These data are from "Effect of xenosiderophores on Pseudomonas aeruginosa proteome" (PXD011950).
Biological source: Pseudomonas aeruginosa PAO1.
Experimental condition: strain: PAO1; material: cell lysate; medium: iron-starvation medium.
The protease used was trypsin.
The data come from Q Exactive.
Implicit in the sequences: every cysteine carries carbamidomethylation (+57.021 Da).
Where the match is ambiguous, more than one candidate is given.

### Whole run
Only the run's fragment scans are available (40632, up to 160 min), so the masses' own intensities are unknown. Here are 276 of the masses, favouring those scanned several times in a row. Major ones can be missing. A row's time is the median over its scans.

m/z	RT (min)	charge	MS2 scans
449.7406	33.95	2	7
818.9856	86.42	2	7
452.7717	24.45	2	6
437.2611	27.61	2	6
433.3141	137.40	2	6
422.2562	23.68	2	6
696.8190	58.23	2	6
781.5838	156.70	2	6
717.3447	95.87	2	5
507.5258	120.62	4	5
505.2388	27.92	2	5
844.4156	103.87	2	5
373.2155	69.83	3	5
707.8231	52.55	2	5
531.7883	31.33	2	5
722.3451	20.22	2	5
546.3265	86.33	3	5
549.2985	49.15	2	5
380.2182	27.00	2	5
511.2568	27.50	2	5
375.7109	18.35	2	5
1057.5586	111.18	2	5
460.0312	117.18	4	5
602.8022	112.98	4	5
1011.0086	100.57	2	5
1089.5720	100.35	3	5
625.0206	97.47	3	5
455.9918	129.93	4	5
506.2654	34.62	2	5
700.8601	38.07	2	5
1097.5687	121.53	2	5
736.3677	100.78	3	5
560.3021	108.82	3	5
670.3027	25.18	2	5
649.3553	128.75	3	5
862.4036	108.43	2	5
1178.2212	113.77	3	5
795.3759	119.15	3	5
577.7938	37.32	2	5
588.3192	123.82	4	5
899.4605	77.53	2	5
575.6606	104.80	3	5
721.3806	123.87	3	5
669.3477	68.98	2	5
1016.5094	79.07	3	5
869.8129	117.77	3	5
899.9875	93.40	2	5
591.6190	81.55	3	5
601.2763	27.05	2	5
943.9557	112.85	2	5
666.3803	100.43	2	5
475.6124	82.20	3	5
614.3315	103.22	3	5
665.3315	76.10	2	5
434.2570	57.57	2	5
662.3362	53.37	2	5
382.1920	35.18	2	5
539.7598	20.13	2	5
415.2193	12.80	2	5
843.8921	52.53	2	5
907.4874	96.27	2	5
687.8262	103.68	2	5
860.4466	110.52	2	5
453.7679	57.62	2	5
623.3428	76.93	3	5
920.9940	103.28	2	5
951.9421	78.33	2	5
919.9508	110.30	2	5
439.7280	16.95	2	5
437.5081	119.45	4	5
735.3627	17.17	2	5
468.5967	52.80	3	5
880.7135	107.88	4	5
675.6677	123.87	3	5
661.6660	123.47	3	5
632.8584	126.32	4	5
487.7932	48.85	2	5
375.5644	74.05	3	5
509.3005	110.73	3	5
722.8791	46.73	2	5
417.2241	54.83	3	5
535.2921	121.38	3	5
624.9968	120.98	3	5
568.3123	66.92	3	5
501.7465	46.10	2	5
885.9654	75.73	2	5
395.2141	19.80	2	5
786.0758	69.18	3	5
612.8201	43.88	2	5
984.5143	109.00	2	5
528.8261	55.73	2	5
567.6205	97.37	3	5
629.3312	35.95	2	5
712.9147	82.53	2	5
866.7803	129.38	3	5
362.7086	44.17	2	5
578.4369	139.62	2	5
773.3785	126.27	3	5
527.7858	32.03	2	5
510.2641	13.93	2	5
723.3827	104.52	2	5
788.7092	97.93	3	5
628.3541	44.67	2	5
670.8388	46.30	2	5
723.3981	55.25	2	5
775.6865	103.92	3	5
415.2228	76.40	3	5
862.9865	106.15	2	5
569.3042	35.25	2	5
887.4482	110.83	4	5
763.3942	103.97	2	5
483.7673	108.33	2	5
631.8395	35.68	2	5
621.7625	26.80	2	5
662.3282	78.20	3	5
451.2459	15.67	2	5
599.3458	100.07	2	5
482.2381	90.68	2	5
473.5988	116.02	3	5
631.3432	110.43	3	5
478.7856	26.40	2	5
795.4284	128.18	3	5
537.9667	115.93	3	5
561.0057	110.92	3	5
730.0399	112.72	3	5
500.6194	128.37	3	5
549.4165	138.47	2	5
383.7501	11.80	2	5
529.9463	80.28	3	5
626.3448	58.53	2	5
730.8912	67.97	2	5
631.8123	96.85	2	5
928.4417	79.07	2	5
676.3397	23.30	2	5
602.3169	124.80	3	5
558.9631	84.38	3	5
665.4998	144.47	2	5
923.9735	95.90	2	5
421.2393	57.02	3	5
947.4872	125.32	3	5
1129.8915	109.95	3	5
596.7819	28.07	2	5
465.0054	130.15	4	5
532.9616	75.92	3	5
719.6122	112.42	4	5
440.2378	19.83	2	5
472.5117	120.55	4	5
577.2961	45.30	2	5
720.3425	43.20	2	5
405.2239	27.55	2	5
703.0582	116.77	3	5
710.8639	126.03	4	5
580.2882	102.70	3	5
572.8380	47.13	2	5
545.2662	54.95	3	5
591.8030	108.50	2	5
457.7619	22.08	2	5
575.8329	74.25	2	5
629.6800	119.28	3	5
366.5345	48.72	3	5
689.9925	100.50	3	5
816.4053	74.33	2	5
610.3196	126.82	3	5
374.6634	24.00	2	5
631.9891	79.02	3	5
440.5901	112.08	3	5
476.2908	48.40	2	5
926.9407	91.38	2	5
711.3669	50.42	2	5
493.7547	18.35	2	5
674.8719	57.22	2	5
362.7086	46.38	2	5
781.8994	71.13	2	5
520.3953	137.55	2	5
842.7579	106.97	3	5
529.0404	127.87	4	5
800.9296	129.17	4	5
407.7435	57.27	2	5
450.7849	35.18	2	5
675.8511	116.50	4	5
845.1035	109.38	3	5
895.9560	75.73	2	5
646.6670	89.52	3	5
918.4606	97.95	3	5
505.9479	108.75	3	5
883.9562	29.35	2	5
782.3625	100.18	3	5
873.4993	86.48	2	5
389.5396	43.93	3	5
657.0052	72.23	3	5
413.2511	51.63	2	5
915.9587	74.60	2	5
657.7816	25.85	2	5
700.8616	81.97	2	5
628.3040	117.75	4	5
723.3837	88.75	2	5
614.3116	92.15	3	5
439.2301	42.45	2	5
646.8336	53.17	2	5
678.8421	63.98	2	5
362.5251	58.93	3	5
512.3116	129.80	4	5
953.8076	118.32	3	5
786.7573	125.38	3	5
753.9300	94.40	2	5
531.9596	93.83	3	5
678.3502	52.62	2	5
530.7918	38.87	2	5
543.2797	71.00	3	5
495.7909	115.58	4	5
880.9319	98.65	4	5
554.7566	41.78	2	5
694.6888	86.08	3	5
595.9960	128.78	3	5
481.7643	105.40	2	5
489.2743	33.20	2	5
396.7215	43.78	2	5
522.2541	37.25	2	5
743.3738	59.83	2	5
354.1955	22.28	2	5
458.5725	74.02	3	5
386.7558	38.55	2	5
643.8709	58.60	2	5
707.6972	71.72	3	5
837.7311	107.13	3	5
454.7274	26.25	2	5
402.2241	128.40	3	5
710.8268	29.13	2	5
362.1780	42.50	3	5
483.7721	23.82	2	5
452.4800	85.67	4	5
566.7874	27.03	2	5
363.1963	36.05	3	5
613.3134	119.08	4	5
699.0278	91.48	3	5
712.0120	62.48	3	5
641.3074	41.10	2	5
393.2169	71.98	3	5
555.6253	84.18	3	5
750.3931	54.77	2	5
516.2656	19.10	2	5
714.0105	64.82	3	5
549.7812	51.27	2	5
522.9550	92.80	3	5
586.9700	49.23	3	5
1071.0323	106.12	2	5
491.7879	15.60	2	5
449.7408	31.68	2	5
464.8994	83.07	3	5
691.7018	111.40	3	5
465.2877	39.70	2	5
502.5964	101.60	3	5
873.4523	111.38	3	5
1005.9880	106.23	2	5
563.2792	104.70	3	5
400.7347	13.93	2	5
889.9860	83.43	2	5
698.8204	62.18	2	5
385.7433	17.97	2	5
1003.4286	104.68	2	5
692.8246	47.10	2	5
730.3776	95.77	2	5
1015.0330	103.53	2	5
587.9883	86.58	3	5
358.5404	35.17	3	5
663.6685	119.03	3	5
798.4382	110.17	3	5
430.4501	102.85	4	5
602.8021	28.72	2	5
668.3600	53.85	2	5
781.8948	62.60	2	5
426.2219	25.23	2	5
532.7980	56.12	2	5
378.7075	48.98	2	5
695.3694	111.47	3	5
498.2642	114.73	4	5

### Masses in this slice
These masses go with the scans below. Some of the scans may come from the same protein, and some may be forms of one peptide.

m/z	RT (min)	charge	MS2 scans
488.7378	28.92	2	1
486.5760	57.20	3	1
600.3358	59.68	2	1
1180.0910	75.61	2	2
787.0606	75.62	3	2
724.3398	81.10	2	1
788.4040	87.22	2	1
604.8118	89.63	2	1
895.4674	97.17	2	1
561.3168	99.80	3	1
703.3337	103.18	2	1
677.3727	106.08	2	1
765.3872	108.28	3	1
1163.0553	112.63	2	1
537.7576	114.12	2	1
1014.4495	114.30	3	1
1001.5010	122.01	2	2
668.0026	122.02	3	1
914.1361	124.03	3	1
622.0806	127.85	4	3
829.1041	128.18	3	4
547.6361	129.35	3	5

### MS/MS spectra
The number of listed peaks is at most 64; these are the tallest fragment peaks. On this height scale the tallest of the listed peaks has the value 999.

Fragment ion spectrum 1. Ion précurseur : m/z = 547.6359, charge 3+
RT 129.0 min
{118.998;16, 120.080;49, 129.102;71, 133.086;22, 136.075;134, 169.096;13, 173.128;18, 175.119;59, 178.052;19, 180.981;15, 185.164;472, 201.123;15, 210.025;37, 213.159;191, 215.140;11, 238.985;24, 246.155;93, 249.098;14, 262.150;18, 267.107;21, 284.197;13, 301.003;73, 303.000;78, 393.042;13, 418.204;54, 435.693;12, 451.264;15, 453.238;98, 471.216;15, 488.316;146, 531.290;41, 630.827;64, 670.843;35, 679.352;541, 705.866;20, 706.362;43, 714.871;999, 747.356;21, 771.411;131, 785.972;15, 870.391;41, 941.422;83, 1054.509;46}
Assigned peaks: AP internal = 169.096, LS-CO internal = 173.128, y(1) = 175.119, a(2) = 185.164, LS internal = 201.123, b(2) = 213.159, y(2) = 262.150, b(3) = 284.197, y(10)³⁺ = 453.238, y(4) = 488.316, y(9)²⁺ = 630.827, y(10)-NH3²⁺ = 670.843, y(10)²⁺ = 679.352, y(11)-H2O²⁺ = 705.866, y(11)-NH3²⁺ = 706.362, y(11)²⁺ = 714.871, y(12)²⁺ = 771.411, PWREWD internal = 870.391
Likeliest peptide: VIAPWREWDLLSR (high, 99%)

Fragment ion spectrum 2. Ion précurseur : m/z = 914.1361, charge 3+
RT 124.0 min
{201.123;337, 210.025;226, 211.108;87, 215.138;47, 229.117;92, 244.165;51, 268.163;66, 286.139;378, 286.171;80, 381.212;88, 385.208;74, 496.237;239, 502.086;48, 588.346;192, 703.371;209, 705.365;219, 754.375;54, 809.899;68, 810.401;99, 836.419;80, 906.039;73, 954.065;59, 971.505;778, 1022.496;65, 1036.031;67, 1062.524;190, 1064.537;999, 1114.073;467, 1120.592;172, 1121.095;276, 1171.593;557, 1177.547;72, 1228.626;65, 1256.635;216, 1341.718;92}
Assigned peaks: a(2) = 201.123, b(2)-H2O = 211.108, TL internal = 215.138, b(2) = 229.117, b(3) = 286.139, b(4)-H2O = 381.212, VGLD internal = 385.208, b(5)-H2O = 496.237, y(5) = 588.346, y(6) = 703.371, y(14)²⁺ = 809.899, y(14)²⁺+i = 810.401, y(17)²⁺ = 971.505, y(18)²⁺ = 1036.031, y(9) = 1062.524, y(19)²⁺ = 1064.537, y(20)²⁺ = 1114.073, y(21)²⁺ = 1171.593, y(10) = 1177.547, y(23)²⁺ = 1256.635
Likeliest peptide: EVGLDVGEPLLGRDIDLMDDATLQR (high, 99%)

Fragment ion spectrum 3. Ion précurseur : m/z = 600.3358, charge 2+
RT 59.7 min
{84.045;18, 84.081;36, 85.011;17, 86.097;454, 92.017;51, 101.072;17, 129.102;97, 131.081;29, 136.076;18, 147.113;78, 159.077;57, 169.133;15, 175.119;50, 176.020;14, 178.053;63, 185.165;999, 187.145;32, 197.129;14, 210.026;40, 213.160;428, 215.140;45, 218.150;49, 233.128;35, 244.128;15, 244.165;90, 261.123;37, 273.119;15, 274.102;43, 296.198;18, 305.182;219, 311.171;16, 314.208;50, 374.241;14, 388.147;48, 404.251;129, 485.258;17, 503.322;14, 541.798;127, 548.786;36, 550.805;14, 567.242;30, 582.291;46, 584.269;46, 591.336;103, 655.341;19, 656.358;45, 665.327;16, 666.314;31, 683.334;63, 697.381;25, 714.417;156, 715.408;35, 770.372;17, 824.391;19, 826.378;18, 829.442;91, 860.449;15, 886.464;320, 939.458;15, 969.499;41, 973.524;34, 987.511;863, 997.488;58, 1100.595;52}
Assigned peaks: imm. K-NH3 = 84.081, imm. L/I = 86.097, y(1)-H2O = 129.102, TG-CO internal = 131.081, y(1) = 147.113, TG internal = 159.077, PV-CO internal = 169.133, a(2) = 185.165, LT-CO internal = 187.145, PV internal = 197.129, b(2) = 213.160, LT internal = 215.140, y(2) = 218.150, TGD internal = 274.102, b(3)-H2O = 296.198, y(3) = 305.182, NPV internal = 311.171, b(3) = 314.208, TGDN internal = 388.147, y(4) = 404.251, y(10)-H2O²⁺ = 485.258, y(5) = 503.322, y(11)-H2O²⁺ = 541.798, y(11)²⁺ = 550.805, b(6)-H2O = 582.291, precursor-H2O²⁺ = 591.336, y(7) = 714.417, y(8) = 829.442, y(9) = 886.464, y(10)-H2O = 969.499, y(10) = 987.511, y(11) = 1100.595
Likeliest peptide: VLTGDNPVVSAK (high, 99%)

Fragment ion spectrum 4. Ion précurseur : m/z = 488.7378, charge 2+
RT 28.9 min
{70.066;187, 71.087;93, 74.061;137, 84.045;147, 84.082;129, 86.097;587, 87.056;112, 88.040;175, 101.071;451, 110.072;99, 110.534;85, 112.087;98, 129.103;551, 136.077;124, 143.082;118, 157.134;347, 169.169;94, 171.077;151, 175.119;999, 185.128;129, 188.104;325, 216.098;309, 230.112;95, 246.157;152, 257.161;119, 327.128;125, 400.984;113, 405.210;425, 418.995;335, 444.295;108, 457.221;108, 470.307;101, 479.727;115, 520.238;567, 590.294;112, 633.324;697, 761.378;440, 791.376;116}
Assigned peaks: imm. T = 74.061, imm. E-H2O = 84.045, imm. L/I = 86.097, a(1) = 87.056, imm. D = 88.040, imm. Q = 101.071, imm. R-NH3 = 112.087, y(1) = 175.119, a(2) = 188.104, b(2) = 216.098, TQ internal = 230.112, b(3)-NH3 = 327.128, y(3) = 405.210, y(4) = 520.238, y(5) = 633.324, y(6) = 761.378
Likeliest peptide: NTQLDTER (high, 99%)

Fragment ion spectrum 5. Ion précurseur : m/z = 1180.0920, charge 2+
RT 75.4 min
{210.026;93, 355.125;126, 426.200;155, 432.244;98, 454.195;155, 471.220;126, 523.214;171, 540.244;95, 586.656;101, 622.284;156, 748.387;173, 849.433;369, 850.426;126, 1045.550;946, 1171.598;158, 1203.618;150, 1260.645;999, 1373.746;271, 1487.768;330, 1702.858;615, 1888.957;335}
Assigned peaks: b(3)-NH3 = 355.125, y(4) = 432.244, b(4)-NH3 = 454.195, b(4) = 471.220, b(5)-H2O = 540.244, y(7) = 748.387, y(8) = 849.433, y(10) = 1045.550, y(12) = 1203.618, y(13) = 1260.645, y(15) = 1487.768, y(17) = 1702.858, y(19) = 1888.957
Likeliest peptide: QENVSVSQNIGGTPVTSQTGEVK (fairly high, 90%)

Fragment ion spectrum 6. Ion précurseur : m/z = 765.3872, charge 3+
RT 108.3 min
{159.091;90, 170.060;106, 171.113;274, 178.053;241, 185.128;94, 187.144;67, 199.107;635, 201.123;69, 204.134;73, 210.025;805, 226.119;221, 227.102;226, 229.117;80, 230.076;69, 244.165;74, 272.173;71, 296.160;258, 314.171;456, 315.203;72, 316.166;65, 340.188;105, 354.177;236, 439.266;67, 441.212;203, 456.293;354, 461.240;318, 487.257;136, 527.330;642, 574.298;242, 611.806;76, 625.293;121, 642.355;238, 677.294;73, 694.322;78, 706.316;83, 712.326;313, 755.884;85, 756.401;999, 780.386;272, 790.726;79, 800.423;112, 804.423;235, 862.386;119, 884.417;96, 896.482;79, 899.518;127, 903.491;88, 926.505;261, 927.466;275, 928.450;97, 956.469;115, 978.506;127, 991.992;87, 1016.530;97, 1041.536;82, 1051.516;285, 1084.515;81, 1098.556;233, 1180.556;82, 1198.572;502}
Assigned peaks: b(2) = 185.128, GN[Deamidated]G internal = 230.076, b(3)-NH3 = 296.160, y(4)-NH3 = 439.266, y(4) = 456.293, y(5) = 527.330, y(6) = 642.355, y(7) = 756.401, b(18)²⁺ = 884.417, y(9) = 926.505, y(10) = 1041.536, b(22)-H2O²⁺ = 1051.516, y(11) = 1098.556
Likeliest peptide: ALQGN[Deamidated]GHTVGFLGDGINDAPALR (medium, 65%) or ALQ[Deamidated]GNGHTVGFLGDGINDAPALR (very low, 25%)

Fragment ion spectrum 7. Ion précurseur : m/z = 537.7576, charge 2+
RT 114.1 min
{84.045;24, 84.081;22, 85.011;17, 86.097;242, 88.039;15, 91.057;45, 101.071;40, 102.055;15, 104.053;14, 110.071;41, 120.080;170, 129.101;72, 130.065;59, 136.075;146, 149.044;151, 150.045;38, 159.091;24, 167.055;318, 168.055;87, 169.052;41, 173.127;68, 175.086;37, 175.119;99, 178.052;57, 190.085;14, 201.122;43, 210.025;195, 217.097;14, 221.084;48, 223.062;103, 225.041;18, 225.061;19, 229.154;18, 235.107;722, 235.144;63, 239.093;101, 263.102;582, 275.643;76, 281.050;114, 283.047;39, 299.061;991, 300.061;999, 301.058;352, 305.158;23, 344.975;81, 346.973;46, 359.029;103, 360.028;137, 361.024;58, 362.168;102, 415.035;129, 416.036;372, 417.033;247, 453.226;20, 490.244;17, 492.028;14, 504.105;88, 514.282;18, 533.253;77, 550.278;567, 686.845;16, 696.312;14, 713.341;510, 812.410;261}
Assigned peaks: a(1) = 88.039, imm. M = 104.053, imm. F = 120.080, imm. Y = 136.075, y(1) = 175.119, a(2) = 235.107, b(2) = 263.102, y(4)²⁺ = 275.643, y(2)-NH3 = 305.158, b(3) = 362.168, y(3) = 453.226, y(4)-NH3 = 533.253, y(4) = 550.278, y(5)-NH3 = 696.312, y(5) = 713.341, y(6) = 812.410
Likeliest peptide: DFVYPMFR (high, 99%)

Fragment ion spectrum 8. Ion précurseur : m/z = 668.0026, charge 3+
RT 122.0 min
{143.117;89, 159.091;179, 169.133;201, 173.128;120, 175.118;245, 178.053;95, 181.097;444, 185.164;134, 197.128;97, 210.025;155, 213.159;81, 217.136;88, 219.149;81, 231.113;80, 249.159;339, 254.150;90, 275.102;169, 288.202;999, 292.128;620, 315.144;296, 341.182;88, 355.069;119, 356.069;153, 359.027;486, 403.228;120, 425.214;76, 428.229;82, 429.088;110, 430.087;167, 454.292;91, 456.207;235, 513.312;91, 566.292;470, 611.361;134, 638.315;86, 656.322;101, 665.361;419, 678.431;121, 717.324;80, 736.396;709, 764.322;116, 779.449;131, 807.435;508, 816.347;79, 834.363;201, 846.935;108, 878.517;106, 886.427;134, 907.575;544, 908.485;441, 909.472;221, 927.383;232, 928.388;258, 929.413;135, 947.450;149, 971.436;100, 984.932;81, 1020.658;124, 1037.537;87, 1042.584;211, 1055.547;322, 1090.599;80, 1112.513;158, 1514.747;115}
Assigned peaks: PV-CO internal = 169.133, y(1) = 175.118, PV internal = 197.128, PVG internal = 254.150, b(2)-NH3 = 275.102, y(2) = 288.202, b(2) = 292.128, PVGS internal = 341.182, y(3) = 403.228, PVGSD internal = 456.207, y(4) = 566.292, y(5) = 665.361, y(6) = 736.396, y(7) = 807.435, b(8)-H2O = 816.347, b(8) = 834.363, y(16)-H2O²⁺ = 846.935, y(8) = 908.485, b(9) = 947.450, y(9)-H2O = 1037.537, y(9) = 1055.547, y(14) = 1514.747
Likeliest peptide: YQPVGSDSLFTAAVYDLR (high, 99%)

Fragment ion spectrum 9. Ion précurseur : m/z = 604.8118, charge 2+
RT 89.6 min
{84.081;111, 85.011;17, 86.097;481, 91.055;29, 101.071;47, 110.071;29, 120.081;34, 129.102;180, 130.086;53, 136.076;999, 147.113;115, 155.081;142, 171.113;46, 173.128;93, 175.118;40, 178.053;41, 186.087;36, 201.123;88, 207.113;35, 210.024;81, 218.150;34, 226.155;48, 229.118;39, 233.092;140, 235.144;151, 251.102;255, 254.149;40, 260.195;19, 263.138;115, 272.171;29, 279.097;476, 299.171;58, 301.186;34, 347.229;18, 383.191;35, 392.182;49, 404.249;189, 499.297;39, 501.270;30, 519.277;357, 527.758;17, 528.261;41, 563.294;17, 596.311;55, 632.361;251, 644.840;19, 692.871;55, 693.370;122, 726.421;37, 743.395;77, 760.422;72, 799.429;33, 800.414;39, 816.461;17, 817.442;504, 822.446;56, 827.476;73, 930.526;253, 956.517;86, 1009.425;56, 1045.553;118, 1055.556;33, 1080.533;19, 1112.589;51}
Assigned peaks: imm. K-NH3 = 84.081, imm. L/I = 86.097, imm. Q = 101.071, y(1)-H2O = 129.102, y(1)-NH3 = 130.086, imm. Y = 136.076, y(1) = 147.113, LG internal = 171.113, SL-CO internal = 173.128, GQ internal = 186.087, SL internal = 201.123, DL internal = 229.118, a(2) = 251.102, y(2) = 260.195, b(2) = 279.097, LGQ internal = 299.171, y(3) = 347.229, b(3) = 392.182, y(4) = 404.249, y(5)-H2O = 501.270, y(5) = 519.277, y(6) = 632.361, y(7)-NH3 = 743.395, y(7) = 760.422, y(8)-H2O = 799.429, y(8)-NH3 = 800.414, y(8) = 817.442, y(9) = 930.526, y(10) = 1045.553
Likeliest peptide: YDLGQLN[Deamidated]GSLK (high, 99%)

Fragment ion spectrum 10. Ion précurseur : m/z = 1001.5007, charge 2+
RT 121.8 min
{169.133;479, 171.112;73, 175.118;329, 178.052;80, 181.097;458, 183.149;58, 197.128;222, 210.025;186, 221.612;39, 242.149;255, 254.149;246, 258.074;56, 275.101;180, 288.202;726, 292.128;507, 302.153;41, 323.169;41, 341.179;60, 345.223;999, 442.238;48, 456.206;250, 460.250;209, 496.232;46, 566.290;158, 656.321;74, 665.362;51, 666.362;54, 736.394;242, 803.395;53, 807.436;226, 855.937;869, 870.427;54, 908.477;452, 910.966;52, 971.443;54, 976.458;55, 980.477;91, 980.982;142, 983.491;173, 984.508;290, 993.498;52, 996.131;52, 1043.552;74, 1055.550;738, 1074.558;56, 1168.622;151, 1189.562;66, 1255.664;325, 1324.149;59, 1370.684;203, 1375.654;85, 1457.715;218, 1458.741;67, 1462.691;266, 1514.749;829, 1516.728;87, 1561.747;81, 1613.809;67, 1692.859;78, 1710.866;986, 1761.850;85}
The same neutral mass as scan 8, at another charge and at about the same time. The peaks in common include scan 8's y(2), y(4), y(5), y(6), y(7), y(8), y(9) and y(14).
Assigned peaks: PV-CO internal = 169.133, AV internal = 171.112, y(1) = 175.118, PV internal = 197.128, AAV internal = 242.149, PVG internal = 254.149, b(2)-NH3 = 275.101, y(2) = 288.202, b(2) = 292.128, PVGS internal = 341.179, PVGSD internal = 456.206, y(4) = 566.290, y(5) = 665.362, y(6) = 736.394, y(7) = 807.436, y(16)²⁺ = 855.937, y(8) = 908.477, y(17)-H2O²⁺ = 910.966, y(9) = 1055.550, y(10) = 1168.622, y(11) = 1255.664, y(12) = 1370.684, y(13) = 1457.715, y(14) = 1514.749, y(15) = 1613.809, y(16)-H2O = 1692.859, y(16) = 1710.866
Likeliest peptide: YQPVGSDSLFTAAVYDLR (high, 99%)

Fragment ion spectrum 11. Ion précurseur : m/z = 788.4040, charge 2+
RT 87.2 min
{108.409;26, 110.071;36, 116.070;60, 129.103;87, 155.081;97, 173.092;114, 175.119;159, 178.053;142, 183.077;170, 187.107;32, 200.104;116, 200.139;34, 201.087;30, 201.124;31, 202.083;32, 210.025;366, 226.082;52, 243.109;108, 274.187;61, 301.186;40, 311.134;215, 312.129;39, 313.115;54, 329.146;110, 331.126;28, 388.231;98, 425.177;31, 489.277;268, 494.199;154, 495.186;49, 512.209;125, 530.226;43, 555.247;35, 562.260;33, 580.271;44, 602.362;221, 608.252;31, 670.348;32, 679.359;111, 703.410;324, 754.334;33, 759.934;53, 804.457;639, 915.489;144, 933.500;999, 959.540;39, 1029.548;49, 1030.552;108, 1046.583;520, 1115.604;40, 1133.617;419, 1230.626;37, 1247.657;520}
Assigned peaks: a(2) = 173.092, y(1) = 175.119, b(2)-H2O = 183.077, AQ internal = 200.104, b(2) = 201.087, SL internal = 201.124, NS internal = 202.083, QN internal = 243.109, y(2) = 274.187, b(3)-H2O = 311.134, b(3) = 329.146, y(3) = 388.231, b(4)-H2O = 425.177, y(4) = 489.277, b(5)-H2O = 512.209, y(5) = 602.362, y(12)-H2O²⁺ = 679.359, y(6) = 703.410, b(7)-H2O = 754.334, y(7) = 804.457, y(8)-H2O = 915.489, y(8) = 933.500, y(9)-NH3 = 1029.548, y(9) = 1046.583, y(10)-H2O = 1115.604, y(10) = 1133.617, y(11)-NH3 = 1230.626, y(11) = 1247.657
Likeliest peptide: EAQNSLETTLTNVR (high, 99%)

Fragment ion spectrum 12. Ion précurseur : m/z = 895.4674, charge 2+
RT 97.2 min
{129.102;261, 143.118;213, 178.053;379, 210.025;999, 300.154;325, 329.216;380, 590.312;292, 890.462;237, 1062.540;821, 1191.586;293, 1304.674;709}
Assigned peaks: y(1)-H2O = 129.102, GIE internal = 300.154, y(5) = 590.312, y(8) = 890.462, y(10) = 1062.540, y(11) = 1191.586, y(12) = 1304.674
Likeliest peptide: VSGIELEATSNVTDNLK (fairly high, 90%)

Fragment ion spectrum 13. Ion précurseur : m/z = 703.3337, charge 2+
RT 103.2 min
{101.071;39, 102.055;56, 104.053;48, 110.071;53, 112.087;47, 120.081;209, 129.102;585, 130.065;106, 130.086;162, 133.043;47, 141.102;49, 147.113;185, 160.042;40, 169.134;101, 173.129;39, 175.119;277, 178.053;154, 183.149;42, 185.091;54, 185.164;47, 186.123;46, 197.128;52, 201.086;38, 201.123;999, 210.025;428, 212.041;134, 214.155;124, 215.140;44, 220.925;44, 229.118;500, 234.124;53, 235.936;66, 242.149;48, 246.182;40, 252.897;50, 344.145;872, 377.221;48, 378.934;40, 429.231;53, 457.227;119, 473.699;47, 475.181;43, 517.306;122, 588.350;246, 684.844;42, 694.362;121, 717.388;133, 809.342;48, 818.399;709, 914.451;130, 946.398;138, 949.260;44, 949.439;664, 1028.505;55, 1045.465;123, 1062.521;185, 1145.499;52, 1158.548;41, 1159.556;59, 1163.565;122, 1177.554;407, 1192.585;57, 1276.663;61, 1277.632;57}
Against scan 2, the neutral mass is about 1334.73 Da lighter. Recurring here: scan 2's y(5), y(9) and y(10).
Assigned peaks: imm. Q = 101.071, imm. M = 104.053, imm. R-NH3 = 112.087, y(1) = 175.119, TL-H2O internal = 197.128, a(2) = 201.123, LQ-CO internal = 214.155, TL internal = 215.140, b(2) = 229.118, LQ internal = 242.149, b(3) = 344.145, a(4) = 429.231, b(4) = 457.227, y(4) = 517.306, y(5) = 588.350, y(7) = 818.399, y(8) = 949.439, y(9) = 1062.521, y(10)-H2O = 1159.556, y(10) = 1177.554
Likeliest peptide: DIDLMDDATLQR (high, 99%)

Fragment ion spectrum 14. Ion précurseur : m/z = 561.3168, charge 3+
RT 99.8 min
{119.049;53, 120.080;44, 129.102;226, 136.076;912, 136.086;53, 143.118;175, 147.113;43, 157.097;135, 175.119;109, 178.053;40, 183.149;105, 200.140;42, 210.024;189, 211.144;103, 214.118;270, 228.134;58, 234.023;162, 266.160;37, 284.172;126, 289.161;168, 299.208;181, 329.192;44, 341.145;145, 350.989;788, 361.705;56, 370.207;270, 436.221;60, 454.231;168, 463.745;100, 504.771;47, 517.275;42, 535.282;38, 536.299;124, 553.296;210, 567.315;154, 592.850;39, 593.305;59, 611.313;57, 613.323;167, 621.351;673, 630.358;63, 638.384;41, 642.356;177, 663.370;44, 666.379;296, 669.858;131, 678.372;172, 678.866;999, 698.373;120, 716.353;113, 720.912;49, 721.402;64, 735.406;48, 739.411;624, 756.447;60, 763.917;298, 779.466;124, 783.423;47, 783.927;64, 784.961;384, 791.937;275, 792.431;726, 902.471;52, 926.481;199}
Assigned peaks: a(2) = 129.102, b(2) = 157.097, y(1) = 175.119, b(3) = 214.118, GGI internal = 228.134, y(2) = 289.161, y(4) = 517.275, y(9)²⁺ = 536.299, y(5)-NH3 = 613.323, y(11)²⁺ = 621.351, y(5) = 630.358, y(12)-NH3²⁺ = 669.858, y(12)²⁺ = 678.372, y(15)-NH3²⁺ = 783.423, y(15)-NH3²⁺+i = 783.927, y(15)²⁺ = 791.937
Likeliest peptide: VGGINGIGRLDIVENR (high, 99%)

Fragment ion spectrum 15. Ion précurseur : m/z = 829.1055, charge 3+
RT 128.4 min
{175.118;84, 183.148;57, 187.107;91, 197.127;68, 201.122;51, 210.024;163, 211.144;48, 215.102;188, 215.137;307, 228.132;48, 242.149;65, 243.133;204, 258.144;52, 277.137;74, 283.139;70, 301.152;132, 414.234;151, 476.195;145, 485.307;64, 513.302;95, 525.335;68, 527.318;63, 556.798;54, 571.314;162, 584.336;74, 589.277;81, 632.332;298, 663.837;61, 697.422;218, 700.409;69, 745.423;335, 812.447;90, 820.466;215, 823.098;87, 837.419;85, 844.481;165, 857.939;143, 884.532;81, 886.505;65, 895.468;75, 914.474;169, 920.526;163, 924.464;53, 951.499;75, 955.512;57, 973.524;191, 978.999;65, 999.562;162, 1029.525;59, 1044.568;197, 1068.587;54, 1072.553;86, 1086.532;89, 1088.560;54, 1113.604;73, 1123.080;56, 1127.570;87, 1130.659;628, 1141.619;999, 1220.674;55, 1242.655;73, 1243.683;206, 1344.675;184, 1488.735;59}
Assigned peaks: y(1) = 175.118, LT-H2O internal = 197.127, LT internal = 215.137, LN internal = 228.132, EL internal = 243.133, b(3)-H2O = 283.139, b(3) = 301.152, b(4) = 414.234, a(5) = 485.307, b(5) = 513.302, b(11)²⁺ = 556.798, y(10)²⁺ = 571.314, b(6) = 584.336, y(5) = 632.332, b(13)-H2O²⁺ = 663.837, b(7) = 697.422, y(6) = 745.423, b(8) = 812.447, precursor-H2O³⁺ = 823.098, y(15)²⁺ = 837.419, y(7) = 844.481, y(8)-H2O = 955.512, y(8) = 973.524, y(9) = 1044.568, y(10) = 1141.619, y(11) = 1242.655, b(13) = 1344.675, y(13) = 1488.735
Likeliest peptide: KGDIVAIDGKDMTPAEVLTELNR (high, 99%)

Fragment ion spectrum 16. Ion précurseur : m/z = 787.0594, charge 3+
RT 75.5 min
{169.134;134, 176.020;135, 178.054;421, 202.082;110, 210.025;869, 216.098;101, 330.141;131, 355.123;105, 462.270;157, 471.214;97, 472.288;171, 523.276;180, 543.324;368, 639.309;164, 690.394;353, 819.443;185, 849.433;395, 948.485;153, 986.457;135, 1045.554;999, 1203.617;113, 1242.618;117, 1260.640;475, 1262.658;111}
Same neutral mass as scan 5, at another charge and at about the same time. Recurring here: scan 5's b(4), y(8), y(10), y(12) and y(13).
Assigned peaks: SQ internal = 216.098, SQN internal = 330.141, b(3)-NH3 = 355.123, b(4) = 471.214, y(10)²⁺ = 523.276, b(6)-H2O = 639.309, y(8) = 849.433, y(9) = 948.485, b(9) = 986.457, y(10) = 1045.554, y(12) = 1203.617, y(13)-H2O = 1242.618, y(13) = 1260.640
Likeliest peptide: QENVSVSQNIGGTPVTSQTGEVK (fairly high, 90%)

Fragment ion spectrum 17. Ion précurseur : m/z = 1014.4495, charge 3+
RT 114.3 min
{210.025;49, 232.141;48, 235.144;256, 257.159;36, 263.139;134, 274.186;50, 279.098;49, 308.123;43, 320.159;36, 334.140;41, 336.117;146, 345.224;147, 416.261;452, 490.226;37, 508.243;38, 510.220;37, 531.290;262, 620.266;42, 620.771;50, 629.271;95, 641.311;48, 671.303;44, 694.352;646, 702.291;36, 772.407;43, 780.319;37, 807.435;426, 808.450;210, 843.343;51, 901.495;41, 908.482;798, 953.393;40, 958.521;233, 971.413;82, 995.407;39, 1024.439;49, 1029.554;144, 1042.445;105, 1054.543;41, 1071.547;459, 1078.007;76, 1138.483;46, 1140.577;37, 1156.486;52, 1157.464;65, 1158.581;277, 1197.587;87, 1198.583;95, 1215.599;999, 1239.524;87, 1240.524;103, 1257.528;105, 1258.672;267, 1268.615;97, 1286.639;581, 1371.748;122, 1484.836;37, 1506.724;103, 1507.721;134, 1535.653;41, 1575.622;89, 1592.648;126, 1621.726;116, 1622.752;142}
Assigned peaks: a(2) = 235.144, y(2)-NH3 = 257.159, b(2) = 263.139, y(2) = 274.186, YD internal = 279.098, GSY internal = 308.123, b(3) = 320.159, YGD internal = 336.117, y(3) = 345.224, y(4) = 416.261, b(5)-H2O = 490.226, b(5) = 508.243, y(5) = 531.290, b(6) = 671.303, y(6) = 694.352, y(7) = 807.435, b(8) = 843.343, y(8) = 908.482, b(9)-H2O = 953.393, b(9) = 971.413, b(10)-H2O = 1024.439, b(10) = 1042.445, y(9) = 1071.547, b(11)-H2O = 1138.483, y(10)-H2O = 1140.577, b(11) = 1156.486, y(10) = 1158.581, y(11)-H2O = 1197.587, y(11)-NH3 = 1198.583, y(11) = 1215.599, b(12)-H2O = 1239.524, b(12)-NH3 = 1240.524, b(12) = 1257.528, y(12)-H2O = 1268.615, y(12) = 1286.639, y(14) = 1506.724, y(14)+i = 1507.721, b(15)-NH3 = 1575.622, b(15) = 1592.648
Likeliest peptide: YVGSTYGDQANTYDGYAGSYTLYDAAVR (high, 99%)

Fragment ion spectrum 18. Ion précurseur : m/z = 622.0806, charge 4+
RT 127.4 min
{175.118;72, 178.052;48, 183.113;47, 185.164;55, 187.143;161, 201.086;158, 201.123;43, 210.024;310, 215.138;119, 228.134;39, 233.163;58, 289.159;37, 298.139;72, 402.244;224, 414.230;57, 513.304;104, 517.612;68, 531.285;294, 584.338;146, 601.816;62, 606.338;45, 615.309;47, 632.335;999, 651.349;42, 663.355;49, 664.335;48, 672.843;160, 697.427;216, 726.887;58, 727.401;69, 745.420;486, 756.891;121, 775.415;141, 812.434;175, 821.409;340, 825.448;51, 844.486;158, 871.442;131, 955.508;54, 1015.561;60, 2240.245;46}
The same neutral mass as scan 15, in a different charge state. Shared peaks include scan 15's b(4), b(5), b(6), b(7), y(1), y(5), y(6) and y(7).
Assigned peaks: y(1) = 175.118, LT-CO internal = 187.143, AE internal = 201.086, LT internal = 215.138, LN internal = 228.134, y(2) = 289.159, PAE internal = 298.139, y(3) = 402.244, b(4) = 414.230, b(5) = 513.304, y(4) = 531.285, b(6) = 584.338, y(5)-NH3 = 615.309, y(5) = 632.335, b(13)-NH3²⁺ = 664.335, b(13)²⁺ = 672.843, b(7) = 697.427, y(6)-H2O = 727.401, y(6) = 745.420, b(15)²⁺ = 756.891, b(16)²⁺ = 821.409, y(7) = 844.486, y(8)-H2O = 955.508
Likeliest peptide: KGDIVAIDGKDMTPAEVLTELNR (high, 99%)

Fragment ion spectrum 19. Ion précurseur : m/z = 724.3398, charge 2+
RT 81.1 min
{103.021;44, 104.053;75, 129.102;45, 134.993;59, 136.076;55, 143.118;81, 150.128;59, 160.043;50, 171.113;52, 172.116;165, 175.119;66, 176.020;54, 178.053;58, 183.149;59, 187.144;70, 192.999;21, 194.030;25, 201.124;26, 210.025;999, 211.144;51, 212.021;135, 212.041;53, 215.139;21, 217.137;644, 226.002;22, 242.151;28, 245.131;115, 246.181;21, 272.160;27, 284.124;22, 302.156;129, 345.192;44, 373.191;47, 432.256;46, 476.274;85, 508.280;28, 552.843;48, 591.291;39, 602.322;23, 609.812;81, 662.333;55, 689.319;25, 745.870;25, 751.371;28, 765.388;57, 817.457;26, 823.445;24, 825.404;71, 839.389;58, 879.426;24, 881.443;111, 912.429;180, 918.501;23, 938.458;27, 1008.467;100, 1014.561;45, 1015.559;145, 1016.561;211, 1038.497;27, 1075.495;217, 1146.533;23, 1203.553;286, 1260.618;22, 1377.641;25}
Assigned peaks: imm. M = 104.053, y(1)-H2O = 129.102, imm. Y = 136.076, a(2) = 217.137, IGA internal = 242.151, b(2) = 245.131, y(2) = 246.181, b(3) = 302.156, b(4) = 373.191, y(4) = 476.274, y(5) = 591.291, y(6) = 662.333, y(7) = 825.404, b(8)-H2O = 839.389, y(8) = 912.429, y(9) = 1075.495, y(10) = 1146.533, y(11) = 1203.553
Likeliest peptide: MIGAYSYADTEVK (high, 99%)

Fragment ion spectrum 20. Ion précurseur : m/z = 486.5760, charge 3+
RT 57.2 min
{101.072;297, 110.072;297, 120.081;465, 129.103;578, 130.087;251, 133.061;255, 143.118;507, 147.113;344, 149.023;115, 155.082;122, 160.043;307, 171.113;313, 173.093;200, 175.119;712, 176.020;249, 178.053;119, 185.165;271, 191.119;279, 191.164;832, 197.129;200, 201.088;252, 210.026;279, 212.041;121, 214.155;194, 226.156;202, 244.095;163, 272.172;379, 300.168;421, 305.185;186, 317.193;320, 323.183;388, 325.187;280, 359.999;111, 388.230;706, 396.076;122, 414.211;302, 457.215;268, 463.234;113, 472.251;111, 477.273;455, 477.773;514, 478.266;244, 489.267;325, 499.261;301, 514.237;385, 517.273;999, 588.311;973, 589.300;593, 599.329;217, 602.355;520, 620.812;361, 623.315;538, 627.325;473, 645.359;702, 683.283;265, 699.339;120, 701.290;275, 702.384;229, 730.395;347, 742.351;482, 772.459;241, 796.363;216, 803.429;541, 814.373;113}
Assigned peaks: imm. Q = 101.072, y(1) = 175.119, y(3)-NH3 = 300.168, y(3) = 317.193, y(4) = 388.230, b(4) = 457.215, y(5)-H2O = 499.261, b(5) = 514.237, y(5) = 517.273, y(6) = 588.311, a(6) = 599.329, b(6) = 627.325, y(7)-NH3 = 699.339, b(7) = 742.351, y(8)-NH3 = 814.373
Likeliest peptide: GRQDGLDQAEAAAR (high, 99%)

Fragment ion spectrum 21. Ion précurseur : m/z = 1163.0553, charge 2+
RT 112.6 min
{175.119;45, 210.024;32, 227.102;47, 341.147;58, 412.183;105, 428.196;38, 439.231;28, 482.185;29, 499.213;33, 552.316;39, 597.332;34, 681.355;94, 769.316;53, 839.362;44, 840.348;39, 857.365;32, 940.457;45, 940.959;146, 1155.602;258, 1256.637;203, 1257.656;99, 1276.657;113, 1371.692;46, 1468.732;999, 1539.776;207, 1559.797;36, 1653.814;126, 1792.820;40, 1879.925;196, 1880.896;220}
Assigned peaks: y(1) = 175.119, PE internal = 227.102, PEN internal = 341.147, PENA internal = 412.183, b(4)-H2O = 428.196, y(3) = 439.231, y(4) = 552.316, y(5) = 681.355, b(7)-NH3 = 769.316, b(8)-H2O = 839.362, b(8)-NH3 = 840.348, b(8) = 857.365, y(16)²⁺ = 940.457, y(9) = 1155.602, y(10) = 1256.637, y(11) = 1371.692, y(12) = 1468.732, y(13) = 1539.776, y(14) = 1653.814, y(16) = 1879.925
Likeliest peptide: WTASPENAPDTPTYIELTYR (high, 99%)

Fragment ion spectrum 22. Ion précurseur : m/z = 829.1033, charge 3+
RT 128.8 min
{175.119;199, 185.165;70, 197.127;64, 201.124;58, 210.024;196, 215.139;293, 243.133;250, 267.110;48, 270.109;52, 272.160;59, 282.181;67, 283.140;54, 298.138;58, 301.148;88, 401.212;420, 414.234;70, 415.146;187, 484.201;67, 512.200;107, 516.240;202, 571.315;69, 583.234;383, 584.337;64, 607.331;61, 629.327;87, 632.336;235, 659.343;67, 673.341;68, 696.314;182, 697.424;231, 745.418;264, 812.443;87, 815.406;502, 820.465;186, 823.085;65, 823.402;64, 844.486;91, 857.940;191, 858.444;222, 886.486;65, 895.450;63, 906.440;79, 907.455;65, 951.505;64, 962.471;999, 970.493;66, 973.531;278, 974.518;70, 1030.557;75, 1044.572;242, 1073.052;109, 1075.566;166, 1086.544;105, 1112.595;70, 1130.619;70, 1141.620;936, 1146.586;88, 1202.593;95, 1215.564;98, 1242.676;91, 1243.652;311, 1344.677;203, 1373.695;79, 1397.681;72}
Same neutral mass as scan 18, in a different charge state. The peaks in common include that scan's b(4), b(6), b(7), y(1), y(5), y(6) and y(7).
Assigned peaks: y(1) = 175.119, b(3)-H2O = 283.140, PAE internal = 298.138, b(3) = 301.148, b(4) = 414.234, y(10)²⁺ = 571.315, b(6) = 584.337, y(5) = 632.336, b(7) = 697.424, y(6) = 745.418, b(8) = 812.443, precursor-H2O³⁺ = 823.085, y(7) = 844.486, y(8) = 973.531, y(9) = 1044.572, b(11) = 1112.595, y(10) = 1141.620, y(11) = 1242.676, b(12) = 1243.652, b(13) = 1344.677, y(12) = 1373.695
Likeliest peptide: KGDIVAIDGKDMTPAEVLTELNR (high, 99%)

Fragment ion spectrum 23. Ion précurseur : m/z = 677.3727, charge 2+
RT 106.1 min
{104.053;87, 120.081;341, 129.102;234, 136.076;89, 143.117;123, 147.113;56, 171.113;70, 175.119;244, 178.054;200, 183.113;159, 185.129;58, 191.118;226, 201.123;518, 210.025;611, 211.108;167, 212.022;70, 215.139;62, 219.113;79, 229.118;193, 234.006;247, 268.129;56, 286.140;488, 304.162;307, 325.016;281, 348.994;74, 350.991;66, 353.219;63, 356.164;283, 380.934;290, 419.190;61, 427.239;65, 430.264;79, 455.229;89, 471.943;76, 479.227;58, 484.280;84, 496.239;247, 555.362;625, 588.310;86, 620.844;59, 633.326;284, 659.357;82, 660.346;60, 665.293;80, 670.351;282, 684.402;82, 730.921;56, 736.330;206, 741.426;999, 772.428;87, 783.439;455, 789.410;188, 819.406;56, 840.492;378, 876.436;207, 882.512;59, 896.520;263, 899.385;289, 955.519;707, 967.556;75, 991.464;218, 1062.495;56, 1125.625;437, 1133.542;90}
Assigned peaks: GL-CO internal = 143.117, GL internal = 171.113, y(1) = 175.119, a(2) = 201.123, b(2)-H2O = 211.108, b(2) = 229.118, b(3)-H2O = 268.129, b(3) = 286.140, b(5)-H2O = 496.239, y(5) = 555.362, y(6) = 684.402, y(7) = 741.426, y(8) = 840.492, y(9) = 955.519, y(11) = 1125.625
Likeliest peptide: EVGLDVGEPLLGR (high, 99%)
Looks chimeric with: RPVTTDLLAADSGVTLDER [z=3] - y(2) = 304.162, y(3) = 419.190, b(6) = 670.351, b(7) = 783.439, y(7) = 789.410, y(8) = 876.436, b(8) = 896.520, b(9) = 967.556, y(9) = 991.464, y(11) = 1133.542

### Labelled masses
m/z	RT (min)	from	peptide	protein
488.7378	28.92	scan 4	NTQLDTER	mgtA
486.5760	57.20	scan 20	GRQDGLDQAEAAAR	mgtA
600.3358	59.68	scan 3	VLTGDNPVVSAK	mgtA
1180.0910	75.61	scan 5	QENVSVSQNIGGTPVTSQTGEVK	fiuA
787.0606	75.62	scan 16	QENVSVSQNIGGTPVTSQTGEVK	fiuA
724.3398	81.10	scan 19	MIGAYSYADTEVK	fiuA
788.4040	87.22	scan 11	EAQNSLETTLTNVR	mgtA
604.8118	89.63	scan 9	YDLGQLN[Deamidated]GSLK	fiuA
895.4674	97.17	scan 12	VSGIELEATSNVTDNLK	fiuA
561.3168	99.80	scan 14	VGGINGIGRLDIVENR	argG
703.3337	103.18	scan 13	DIDLMDDATLQR	mgtA
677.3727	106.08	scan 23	EVGLDVGEPLLGR	mgtA
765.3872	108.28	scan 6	ALQGN[Deamidated]GHTVGFLGDGINDAPALR (uncertain)	mgtA
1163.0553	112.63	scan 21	WTASPENAPDTPTYIELTYR	argG
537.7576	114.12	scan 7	DFVYPMFR	argG
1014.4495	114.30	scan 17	YVGSTYGDQANTYDGYAGSYTLYDAAVR	fiuA
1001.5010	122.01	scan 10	YQPVGSDSLFTAAVYDLR	fiuA
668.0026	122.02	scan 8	YQPVGSDSLFTAAVYDLR	fiuA
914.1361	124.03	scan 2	EVGLDVGEPLLGRDIDLMDDATLQR	mgtA
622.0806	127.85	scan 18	KGDIVAIDGKDMTPAEVLTELNR	argG
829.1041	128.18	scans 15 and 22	KGDIVAIDGKDMTPAEVLTELNR	argG
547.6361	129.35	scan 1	VIAPWREWDLLSR	argG

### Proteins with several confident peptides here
- Scans 1, 7, 14, 15, 18, 21 and 22: 5 peptides of Argininosuccinate synthase (argG, Q9HY84). These scans cover residues 72-79, 142-154 and 208-266 of its 405 residues.
- Scans 2, 3, 4, 6, 11, 13, 20 and 23: 8 peptides of Magnesium-transporting ATPase, P-type 1 (mgtA, Q9HUY5). These scans cover residues 8-15, 27-54, 571-582, 586-610 and 632-654 of its 903 residues.
- Scans 5, 8, 9, 10, 12, 16, 17 and 19: 6 peptides of Metal-pseudopaline receptor CntO (fiuA, Q9I648). These scans cover residues 612-682 and 723-761 of its 802 residues.